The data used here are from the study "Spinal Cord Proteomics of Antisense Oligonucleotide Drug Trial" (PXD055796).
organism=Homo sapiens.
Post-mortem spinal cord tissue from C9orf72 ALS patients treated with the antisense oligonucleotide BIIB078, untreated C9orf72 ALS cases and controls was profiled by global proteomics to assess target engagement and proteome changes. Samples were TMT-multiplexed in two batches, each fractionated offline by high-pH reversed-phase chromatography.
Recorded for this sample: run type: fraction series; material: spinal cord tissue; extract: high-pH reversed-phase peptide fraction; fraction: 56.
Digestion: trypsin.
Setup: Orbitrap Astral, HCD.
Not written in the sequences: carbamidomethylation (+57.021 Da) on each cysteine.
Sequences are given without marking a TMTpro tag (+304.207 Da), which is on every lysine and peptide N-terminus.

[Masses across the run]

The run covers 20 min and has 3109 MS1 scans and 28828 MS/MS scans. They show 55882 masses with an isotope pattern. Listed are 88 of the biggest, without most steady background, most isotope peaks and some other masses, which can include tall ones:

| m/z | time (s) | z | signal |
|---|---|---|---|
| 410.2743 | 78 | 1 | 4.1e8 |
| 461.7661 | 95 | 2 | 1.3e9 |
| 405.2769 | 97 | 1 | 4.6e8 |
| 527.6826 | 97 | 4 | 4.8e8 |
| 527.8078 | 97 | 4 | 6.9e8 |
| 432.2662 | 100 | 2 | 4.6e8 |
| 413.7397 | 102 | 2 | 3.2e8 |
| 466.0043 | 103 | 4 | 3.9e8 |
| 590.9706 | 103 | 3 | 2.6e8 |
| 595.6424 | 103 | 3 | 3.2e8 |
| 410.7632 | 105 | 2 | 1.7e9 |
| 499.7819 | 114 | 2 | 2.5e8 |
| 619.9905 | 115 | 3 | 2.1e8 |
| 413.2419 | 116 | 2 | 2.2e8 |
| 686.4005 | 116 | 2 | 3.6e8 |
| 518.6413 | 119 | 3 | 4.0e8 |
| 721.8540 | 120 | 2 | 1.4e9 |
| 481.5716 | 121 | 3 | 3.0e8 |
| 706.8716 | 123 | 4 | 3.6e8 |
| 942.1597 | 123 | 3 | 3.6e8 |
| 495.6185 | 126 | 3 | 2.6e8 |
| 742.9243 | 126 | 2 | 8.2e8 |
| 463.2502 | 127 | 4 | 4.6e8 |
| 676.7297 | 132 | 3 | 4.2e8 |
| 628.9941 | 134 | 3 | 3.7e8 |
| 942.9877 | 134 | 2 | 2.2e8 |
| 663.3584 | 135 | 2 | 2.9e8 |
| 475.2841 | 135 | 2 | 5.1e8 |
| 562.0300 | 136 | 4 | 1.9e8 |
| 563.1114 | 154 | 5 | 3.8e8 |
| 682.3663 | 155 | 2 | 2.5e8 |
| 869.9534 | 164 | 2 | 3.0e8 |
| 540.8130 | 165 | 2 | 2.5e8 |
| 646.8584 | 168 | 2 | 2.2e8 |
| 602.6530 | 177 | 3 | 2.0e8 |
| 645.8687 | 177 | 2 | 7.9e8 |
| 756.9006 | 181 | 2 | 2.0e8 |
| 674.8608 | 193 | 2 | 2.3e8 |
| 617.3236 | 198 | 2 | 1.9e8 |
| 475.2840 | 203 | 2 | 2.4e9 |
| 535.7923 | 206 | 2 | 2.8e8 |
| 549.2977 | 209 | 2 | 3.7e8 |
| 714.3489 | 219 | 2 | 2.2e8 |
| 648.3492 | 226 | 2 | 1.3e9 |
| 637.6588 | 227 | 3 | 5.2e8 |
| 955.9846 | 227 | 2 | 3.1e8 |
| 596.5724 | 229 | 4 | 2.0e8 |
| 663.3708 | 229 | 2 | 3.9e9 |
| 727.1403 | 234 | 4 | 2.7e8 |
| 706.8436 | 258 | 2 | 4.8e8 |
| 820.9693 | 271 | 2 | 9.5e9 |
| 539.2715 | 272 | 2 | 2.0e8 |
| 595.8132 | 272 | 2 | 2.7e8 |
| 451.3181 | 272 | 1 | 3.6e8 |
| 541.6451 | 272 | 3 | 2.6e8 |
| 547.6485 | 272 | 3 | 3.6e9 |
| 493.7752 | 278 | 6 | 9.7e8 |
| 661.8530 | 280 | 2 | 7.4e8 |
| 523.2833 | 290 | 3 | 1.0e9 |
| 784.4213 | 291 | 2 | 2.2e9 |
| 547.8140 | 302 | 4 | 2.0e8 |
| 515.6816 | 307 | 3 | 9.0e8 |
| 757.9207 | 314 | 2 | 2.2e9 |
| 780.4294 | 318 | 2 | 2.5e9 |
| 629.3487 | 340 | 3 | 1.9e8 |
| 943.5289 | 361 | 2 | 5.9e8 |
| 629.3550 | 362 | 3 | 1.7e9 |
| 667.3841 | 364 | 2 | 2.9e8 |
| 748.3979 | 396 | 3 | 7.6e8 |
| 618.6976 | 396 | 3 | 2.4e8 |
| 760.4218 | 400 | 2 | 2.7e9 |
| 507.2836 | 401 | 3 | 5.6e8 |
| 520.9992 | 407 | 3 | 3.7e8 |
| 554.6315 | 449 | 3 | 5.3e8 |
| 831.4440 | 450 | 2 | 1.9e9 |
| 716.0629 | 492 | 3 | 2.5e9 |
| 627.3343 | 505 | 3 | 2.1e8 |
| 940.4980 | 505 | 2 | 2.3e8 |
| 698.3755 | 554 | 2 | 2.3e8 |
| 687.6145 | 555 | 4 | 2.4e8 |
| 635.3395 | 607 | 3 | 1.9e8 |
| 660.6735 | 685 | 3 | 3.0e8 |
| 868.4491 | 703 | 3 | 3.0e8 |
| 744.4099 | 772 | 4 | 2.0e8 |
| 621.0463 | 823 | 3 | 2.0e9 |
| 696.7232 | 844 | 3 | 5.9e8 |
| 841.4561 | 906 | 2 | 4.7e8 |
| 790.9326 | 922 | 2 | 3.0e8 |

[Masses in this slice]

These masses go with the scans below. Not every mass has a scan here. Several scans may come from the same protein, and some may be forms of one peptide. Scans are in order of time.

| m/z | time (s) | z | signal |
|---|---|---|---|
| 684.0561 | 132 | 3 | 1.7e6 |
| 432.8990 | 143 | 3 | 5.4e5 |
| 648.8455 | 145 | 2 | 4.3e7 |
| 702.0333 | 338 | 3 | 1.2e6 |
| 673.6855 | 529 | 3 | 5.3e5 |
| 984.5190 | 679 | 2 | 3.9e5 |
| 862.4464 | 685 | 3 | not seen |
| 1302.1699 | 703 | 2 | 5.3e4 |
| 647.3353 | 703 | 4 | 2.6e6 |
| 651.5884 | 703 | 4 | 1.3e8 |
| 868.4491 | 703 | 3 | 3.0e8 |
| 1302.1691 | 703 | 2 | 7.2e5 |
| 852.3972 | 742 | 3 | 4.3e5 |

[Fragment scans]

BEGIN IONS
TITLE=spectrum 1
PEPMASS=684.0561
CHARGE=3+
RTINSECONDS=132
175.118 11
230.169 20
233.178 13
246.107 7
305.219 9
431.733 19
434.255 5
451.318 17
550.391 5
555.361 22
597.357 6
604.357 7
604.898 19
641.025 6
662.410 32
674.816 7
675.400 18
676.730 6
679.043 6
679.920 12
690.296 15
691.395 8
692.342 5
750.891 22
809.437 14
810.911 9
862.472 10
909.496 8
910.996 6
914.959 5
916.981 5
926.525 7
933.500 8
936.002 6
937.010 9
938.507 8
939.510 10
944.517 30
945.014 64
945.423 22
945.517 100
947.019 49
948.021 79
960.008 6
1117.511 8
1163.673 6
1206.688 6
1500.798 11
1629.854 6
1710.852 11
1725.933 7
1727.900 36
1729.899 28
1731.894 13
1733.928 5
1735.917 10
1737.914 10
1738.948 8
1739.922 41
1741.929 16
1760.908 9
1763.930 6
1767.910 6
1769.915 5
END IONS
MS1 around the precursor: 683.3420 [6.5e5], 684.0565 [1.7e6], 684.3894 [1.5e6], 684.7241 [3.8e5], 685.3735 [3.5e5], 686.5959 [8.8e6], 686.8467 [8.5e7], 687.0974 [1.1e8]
What each peak is: 434.26: b1+; 451.32: y1+; 550.39: y2+; 679.92: y6++; 692.34: b3+; 750.89: b7++; 909.50: y5-NH3+; 926.53: y5+; 1500.80: b7+
Match: EEEKPQEVK + a sodium ion in place of a proton (+21.982 Da) (site open) (confidence 40%)

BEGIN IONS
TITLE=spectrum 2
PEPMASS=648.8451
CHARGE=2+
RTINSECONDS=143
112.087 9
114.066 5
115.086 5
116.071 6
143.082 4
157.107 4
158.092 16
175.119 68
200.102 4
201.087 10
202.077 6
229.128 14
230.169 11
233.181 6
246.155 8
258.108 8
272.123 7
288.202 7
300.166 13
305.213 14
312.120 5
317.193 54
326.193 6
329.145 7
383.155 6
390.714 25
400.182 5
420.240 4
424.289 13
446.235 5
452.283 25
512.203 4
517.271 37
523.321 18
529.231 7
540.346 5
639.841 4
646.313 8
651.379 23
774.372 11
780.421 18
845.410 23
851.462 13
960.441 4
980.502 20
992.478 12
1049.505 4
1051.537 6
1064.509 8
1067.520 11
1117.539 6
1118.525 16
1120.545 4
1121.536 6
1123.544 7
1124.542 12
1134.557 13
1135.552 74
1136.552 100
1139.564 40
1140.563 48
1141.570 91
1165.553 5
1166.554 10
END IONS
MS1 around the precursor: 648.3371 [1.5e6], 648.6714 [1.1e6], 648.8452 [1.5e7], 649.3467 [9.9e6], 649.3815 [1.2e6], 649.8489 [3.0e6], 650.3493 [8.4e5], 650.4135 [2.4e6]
What each peak is: 112.09: Imm-R-NH3; 157.11: y1-H2O+; 158.09: y1-NH3+; 175.12: y1+; 229.13: y2-NH3+; 246.16: y2+; 272.12: int AEA; 300.17: y3-NH3+; 305.21: intact tag; 317.19: y3+; 329.15: int AQE; 400.18: int AQEA; 424.29: a1+; 446.24: y4+; 452.28: b1+; 517.27: y5+; 523.32: b2+; 639.84: precursor-H2O++; 646.31: y6+; 651.38: b3+; 774.37: y7+; 780.42: b4+; 845.41: y8+; 851.46: b5+; 980.50: b6+; 1051.54: b7+
Match: FAQEAEAAR (confidence 99%)

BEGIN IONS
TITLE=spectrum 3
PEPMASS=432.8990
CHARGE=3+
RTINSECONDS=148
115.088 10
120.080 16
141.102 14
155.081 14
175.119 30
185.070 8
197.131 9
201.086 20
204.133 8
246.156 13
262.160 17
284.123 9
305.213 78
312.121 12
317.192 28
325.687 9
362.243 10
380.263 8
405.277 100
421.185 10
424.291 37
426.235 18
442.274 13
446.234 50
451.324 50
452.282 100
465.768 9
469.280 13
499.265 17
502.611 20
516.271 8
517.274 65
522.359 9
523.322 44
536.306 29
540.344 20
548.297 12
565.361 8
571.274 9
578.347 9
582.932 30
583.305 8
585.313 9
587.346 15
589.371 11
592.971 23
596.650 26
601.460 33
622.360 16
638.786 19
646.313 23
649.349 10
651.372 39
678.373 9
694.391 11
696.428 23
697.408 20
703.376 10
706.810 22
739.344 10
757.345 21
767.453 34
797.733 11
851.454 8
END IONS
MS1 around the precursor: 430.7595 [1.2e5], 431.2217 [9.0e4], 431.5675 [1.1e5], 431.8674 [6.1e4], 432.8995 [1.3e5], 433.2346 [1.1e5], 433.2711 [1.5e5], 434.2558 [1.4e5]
The same neutral mass as scan 2, in a different charge state and at about the same time. Shared peaks include that scan's b3+, b5+, y1+, y2+, y3+, y4+, y5+ and y6+.
What each peak is: 120.08: Imm-F; 175.12: y1+; 246.16: y2+; 305.21: intact tag; 317.19: y3+; 424.29: a1+; 446.23: y4+; 452.28: b1+; 499.27: y5-H2O+; 517.27: y5+; 523.32: b2+; 646.31: y6+; 651.37: b3+; 757.35: y7-NH3+; 851.45: b5+
Match: FAQEAEAAR (confidence 99%)

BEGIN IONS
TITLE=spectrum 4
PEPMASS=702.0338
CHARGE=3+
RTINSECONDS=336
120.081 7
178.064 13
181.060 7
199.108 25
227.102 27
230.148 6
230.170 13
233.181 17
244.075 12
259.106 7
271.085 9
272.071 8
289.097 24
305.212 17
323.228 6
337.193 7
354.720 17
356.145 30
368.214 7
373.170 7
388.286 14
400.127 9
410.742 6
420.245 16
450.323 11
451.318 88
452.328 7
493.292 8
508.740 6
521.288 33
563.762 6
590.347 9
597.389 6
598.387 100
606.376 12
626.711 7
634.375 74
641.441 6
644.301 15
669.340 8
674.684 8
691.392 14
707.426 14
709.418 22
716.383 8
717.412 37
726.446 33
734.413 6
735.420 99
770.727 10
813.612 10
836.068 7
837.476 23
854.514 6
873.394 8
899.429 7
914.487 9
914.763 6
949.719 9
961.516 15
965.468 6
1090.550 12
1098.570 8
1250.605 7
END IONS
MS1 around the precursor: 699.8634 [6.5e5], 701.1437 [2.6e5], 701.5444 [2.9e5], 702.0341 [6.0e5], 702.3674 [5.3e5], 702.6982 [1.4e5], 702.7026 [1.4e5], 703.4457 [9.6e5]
What each peak is: 120.08: Imm-F; 199.11: int TP; 227.10: int PE; 289.10: int CQ; 305.21: intact tag; 356.15: int PEE; 420.25: b1+; 451.32: y1+; 493.29: a2+; 521.29: b2+; 598.39: y2+; 606.38: a3+; 634.38: b3+; 707.43: a4+; 709.42: y3-NH3+; 717.41: b4-H2O+; 726.45: y3+; 735.42: b4+; 837.48: y4-NH3+; 854.51: y4+; 961.52: b6+; 1090.55: b7+; 1250.61: b8+
Match: DTLTPEECQQFK (confidence 99%)

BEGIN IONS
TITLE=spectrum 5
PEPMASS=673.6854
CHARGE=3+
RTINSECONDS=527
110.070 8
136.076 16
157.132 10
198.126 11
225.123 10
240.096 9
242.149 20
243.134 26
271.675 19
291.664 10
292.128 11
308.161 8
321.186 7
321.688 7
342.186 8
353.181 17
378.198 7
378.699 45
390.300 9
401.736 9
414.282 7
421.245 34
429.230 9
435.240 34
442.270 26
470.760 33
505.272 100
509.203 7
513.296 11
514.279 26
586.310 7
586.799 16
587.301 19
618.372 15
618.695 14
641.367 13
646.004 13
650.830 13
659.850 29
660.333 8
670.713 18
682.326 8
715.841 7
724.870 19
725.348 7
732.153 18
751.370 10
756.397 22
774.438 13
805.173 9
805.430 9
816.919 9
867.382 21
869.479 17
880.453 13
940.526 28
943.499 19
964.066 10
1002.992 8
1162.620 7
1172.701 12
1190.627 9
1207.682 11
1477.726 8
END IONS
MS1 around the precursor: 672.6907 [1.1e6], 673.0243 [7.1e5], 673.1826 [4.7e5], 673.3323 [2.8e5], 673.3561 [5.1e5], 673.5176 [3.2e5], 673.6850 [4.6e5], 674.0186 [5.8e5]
What each peak is: 110.07: Imm-H; 136.08: Imm-Y; 242.15: y2-H2O+; 243.13: y2-NH3+; 292.13: int YQ; 321.19: b3++; 378.70: b4++; 414.28: a1+; 435.24: b5++; 442.27: b1+; 470.76: b6++; 505.27: b7-H2O++; 514.28: b7++; 586.80: b8-H2O++; 587.30: b8-NH3++; 641.37: b3+; 650.83: b9-H2O++; 659.85: b9++; 715.84: b10-NH3++; 751.37: b11-NH3++; 756.40: b4+; 869.48: b5+; 880.45: b13++; 940.53: b6+; 1162.62: a8+; 1190.63: b8+
Match: HQADIASYQEAIQQL (confidence 99%)

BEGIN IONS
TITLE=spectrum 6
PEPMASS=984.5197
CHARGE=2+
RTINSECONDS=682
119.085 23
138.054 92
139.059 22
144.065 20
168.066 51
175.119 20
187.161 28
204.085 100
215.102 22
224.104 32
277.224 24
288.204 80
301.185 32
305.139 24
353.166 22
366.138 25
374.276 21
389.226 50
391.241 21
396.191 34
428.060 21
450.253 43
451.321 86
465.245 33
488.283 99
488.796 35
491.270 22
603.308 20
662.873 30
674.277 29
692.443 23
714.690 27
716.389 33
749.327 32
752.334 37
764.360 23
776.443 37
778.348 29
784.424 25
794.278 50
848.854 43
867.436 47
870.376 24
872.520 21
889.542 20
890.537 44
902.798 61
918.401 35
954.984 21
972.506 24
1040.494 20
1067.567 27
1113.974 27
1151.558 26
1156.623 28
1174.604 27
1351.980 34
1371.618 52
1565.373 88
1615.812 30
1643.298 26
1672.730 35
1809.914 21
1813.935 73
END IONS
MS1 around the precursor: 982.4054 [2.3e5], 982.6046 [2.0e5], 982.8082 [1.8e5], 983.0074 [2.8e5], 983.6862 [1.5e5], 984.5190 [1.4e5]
What each peak is: 175.12: y1+; 288.20: y2+; 488.28: y4+; 603.31: y5+; 716.39: y6+; 972.51: y8+; 1067.57: y9-H2O+; 1156.62: y10+
Match: SYQEAIQQLDAELR (confidence 85%)

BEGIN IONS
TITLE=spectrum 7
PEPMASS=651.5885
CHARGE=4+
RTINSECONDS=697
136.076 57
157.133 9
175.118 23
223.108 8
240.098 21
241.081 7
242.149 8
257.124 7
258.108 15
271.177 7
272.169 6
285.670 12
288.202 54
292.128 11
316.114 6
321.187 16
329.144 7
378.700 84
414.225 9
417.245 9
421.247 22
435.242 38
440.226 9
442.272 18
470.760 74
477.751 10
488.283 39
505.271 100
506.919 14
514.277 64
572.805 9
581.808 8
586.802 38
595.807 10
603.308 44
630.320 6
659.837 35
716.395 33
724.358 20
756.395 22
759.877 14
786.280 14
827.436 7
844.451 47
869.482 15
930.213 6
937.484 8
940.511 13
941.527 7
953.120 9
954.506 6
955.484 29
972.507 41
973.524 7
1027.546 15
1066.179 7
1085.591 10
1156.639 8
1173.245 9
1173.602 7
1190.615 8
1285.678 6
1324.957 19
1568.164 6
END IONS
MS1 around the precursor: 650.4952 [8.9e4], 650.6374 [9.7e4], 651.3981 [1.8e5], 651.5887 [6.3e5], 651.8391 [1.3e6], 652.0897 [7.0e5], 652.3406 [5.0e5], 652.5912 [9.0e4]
Relative to scan 5, this peptide measures about 584.29 Da heavier. Recurring here: that scan's b4++, b5+, b5++, b6+, b6++, b7++, b8+ and b9++.
What each peak is: 136.08: Imm-Y; 175.12: y1+; 240.10: int QE-H2O; 242.15: int IQ; 257.12: int QQ; 258.11: int QE; 271.18: y2-NH3+; 285.67: b2++; 288.20: y2+; 292.13: int YQ; 316.11: int DAE; 321.19: b3++; 329.14: int QEA; 378.70: b4++; 417.25: y3+; 435.24: b5++; 442.27: b1+; 470.76: b6++; 477.75: y8-H2O++; 488.28: y4+; 505.27: b7-H2O++; 514.28: b7++; 586.80: b8-H2O++; 595.81: b8++; 603.31: y5+; 659.84: b9++; 716.40: y6+; 724.36: b10++; 756.40: b4+; 759.88: b11++; 844.45: y7+; 869.48: b5+; 940.51: b6+; 954.51: y8-H2O+; 955.48: y8-NH3+; 972.51: y8+; 1027.55: b7+; 1085.59: y9+; 1156.64: y10+; 1190.62: b8+; 1285.68: y11+
Match: HQADIASYQEAIQQLDAELR (confidence 99%)

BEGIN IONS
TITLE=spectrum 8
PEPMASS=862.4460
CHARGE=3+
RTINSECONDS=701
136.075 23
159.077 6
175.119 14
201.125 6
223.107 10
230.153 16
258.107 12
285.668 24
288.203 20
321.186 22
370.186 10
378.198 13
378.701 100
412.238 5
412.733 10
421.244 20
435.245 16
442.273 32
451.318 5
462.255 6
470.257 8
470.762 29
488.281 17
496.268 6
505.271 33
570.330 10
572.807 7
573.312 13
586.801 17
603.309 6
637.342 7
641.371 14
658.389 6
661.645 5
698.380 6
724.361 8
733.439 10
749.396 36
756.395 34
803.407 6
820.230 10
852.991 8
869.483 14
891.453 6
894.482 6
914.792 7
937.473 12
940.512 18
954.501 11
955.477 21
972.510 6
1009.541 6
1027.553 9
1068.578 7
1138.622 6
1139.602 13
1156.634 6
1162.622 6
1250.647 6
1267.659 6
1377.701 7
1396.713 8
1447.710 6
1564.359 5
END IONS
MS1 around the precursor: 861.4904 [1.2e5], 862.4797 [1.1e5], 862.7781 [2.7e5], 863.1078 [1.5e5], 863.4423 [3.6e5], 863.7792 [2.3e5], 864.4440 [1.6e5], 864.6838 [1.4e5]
What each peak is: no assignments
Match: none found

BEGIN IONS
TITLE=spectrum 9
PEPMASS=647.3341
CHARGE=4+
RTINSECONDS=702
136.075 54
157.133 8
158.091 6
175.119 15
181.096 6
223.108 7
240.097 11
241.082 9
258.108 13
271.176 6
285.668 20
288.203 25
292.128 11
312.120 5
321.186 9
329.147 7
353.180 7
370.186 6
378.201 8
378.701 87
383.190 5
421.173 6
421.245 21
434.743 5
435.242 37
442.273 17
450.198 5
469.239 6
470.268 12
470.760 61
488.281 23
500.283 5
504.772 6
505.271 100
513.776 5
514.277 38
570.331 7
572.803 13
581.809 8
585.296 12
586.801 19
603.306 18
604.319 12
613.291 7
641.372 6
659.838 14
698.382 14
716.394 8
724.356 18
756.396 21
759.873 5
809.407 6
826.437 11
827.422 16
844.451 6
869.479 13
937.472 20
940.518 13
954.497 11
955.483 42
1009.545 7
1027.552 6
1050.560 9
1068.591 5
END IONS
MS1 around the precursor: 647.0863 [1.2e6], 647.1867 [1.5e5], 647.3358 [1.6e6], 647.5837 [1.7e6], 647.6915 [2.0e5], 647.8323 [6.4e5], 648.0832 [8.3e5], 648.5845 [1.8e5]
Compared with scan 7, the neutral mass is about 17.02 Da lighter. The peaks in common include that scan's b10++, b11++, y1+, y2+, y4+, y5+, y6+ and y7+. Shifted by that mass: scan 7's y8+ to 955.48.
What each peak is: 136.08: Imm-Y; 158.09: y1-NH3+; 175.12: y1+; 240.10: int Q[Ammonia-loss]Q; 258.11: int QE; 271.18: y2-NH3+; 285.67: b2++; 288.20: y2+; 292.13: int YQ; 321.19: b3++; 329.15: int QEA; 353.18: int IQ[Ammonia-loss]Q; 370.19: b4-NH3++; 378.70: b4++; 421.17: int YQE; 435.24: b5++; 442.27: b1+; 450.20: int ASYQ; 469.24: y8-H2O++; 470.27: y4-H2O+; 470.76: b6++; 488.28: y4+; 505.27: b7-H2O++; 514.28: b7++; 570.33: b2+; 585.30: y5-H2O+; 586.80: b8-H2O++; 603.31: y5+; 641.37: b3+; 659.84: b9++; 698.38: y6-H2O+; 716.39: y6+; 724.36: b10++; 756.40: b4+; 759.87: b11++; 826.44: y7-H2O+; 827.42: y7-NH3+; 844.45: y7+; 869.48: b5+; 937.47: y8-H2O+; 940.52: b6+; 955.48: y8+; 1009.55: b7-H2O+; 1027.55: b7+; 1050.56: y9-H2O+
Match: HQADIASYQEAIQ[Ammonia-loss]QLDAELR (confidence 70%) or HQADIASYQEAIQQ[Ammonia-loss]LDAELR (confidence 5%)
Localization is not certain.

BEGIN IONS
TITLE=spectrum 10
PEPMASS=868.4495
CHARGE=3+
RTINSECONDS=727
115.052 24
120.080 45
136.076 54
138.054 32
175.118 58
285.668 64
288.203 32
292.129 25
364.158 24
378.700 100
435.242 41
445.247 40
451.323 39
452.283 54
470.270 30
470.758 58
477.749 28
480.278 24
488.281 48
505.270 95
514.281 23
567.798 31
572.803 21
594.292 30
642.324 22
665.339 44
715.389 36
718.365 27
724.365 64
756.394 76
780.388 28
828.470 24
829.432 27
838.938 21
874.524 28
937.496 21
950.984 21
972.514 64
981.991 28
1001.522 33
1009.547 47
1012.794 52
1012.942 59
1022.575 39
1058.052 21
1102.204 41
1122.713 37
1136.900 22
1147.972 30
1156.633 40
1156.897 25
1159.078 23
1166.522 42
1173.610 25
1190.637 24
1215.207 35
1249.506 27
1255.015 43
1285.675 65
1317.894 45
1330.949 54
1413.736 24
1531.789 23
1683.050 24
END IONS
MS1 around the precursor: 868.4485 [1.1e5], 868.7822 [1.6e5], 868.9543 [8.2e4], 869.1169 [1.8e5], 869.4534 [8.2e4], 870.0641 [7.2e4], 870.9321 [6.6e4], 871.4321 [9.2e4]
The same neutral mass as scan 7, at another charge. Recurring here: scan 7's b7++, b10++, y1+, y2+, y4+, y8+, y10+ and y11+.
What each peak is: 136.08: Imm-Y; 175.12: y1+; 285.67: b2++; 288.20: y2+; 292.13: int YQ; 378.70: b4++; 435.24: b5++; 470.27: y4-H2O+; 470.76: b6++; 477.75: y8-H2O++; 488.28: y4+; 505.27: b7-H2O++; 514.28: b7++; 724.37: b10++; 756.39: b4+; 780.39: y13-NH3++; 972.51: y8+; 981.99: y17++; 1009.55: b7-H2O+; 1156.63: y10+; 1285.68: y11+; 1413.74: y12+
Match: HQADIASYQEAIQQLDAELR (confidence 99%)

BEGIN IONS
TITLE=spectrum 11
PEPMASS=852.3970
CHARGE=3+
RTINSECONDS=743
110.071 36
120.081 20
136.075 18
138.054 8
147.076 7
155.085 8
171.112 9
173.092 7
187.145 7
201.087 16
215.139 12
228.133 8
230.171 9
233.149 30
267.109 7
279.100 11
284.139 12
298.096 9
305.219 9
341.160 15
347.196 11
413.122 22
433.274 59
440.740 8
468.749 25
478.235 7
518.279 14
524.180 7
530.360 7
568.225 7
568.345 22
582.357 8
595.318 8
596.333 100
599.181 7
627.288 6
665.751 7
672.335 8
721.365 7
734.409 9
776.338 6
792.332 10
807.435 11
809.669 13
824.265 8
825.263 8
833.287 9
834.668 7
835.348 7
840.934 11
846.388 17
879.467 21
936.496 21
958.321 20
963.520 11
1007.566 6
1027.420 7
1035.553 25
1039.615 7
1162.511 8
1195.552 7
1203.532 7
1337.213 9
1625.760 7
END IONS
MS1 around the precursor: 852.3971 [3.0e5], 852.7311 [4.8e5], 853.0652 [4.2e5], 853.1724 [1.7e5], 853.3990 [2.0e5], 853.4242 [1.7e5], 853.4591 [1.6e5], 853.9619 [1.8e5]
What each peak is: 110.07: Imm-H; 120.08: Imm-F; 136.08: Imm-Y; 171.11: int VA; 173.09: int AE-CO; 201.09: int AE; 215.14: y2-H2O+; 228.13: int GVA; 233.15: y2+; 267.11: int EH; 284.14: int PW; 298.10: int HC; 341.16: int PWG; 413.12: int HCD; 433.27: b1+; 524.18: int CDFT; 568.35: a2+; 596.33: b2+; 792.33: y6+; 846.39: precursor-H2O+++; 879.47: b4+; 936.50: b5+; 1007.57: a6+; 1035.55: b6+; 1203.53: b18-H2O++
Match: QYPWGVAEVENGEHCDFTI (confidence 90%)

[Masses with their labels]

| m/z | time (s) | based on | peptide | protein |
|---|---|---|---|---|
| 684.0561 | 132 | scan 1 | EEEKPQEVK with a sodium ion in place of a proton (+21.982 Da); the site is not settled (only a guess) | NEFH, if the peptide is right |
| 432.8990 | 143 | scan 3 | FAQEAEAAR | NEFH |
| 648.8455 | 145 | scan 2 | FAQEAEAAR | NEFH |
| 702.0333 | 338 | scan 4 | DTLTPEECQQFK | SEPTIN7 |
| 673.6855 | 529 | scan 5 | HQADIASYQEAIQQL | NEFH |
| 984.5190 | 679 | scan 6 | SYQEAIQQLDAELR | NEFH |
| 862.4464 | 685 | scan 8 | no label | - |
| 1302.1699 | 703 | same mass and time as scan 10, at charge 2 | HQADIASYQEAIQQLDAELR | NEFH |
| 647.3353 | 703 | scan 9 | HQADIASYQEAIQ[Ammonia-loss]QLDAELR (uncertain) | NEFH, if the peptide is right |
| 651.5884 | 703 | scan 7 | HQADIASYQEAIQQLDAELR | NEFH |
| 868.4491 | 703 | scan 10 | HQADIASYQEAIQQLDAELR | NEFH |
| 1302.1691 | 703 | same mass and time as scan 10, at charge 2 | HQADIASYQEAIQQLDAELR | NEFH |
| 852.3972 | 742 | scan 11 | QYPWGVAEVENGEHCDFTI | SEPTIN7 |

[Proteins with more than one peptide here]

- Scans 2, 3, 5, 6, 7 and 10: 4 peptides of Neurofilament heavy polypeptide (NEFH, P12036). These scans cover residues 205-213 and 353-372 of its 1020 residues. Scans 1 and 9 may belong here too.
- Scans 4 and 11: 2 peptides of Septin-7 (SEPTIN7, Q16181). These scans cover residues 197-208 and 266-284 of its 437 residues.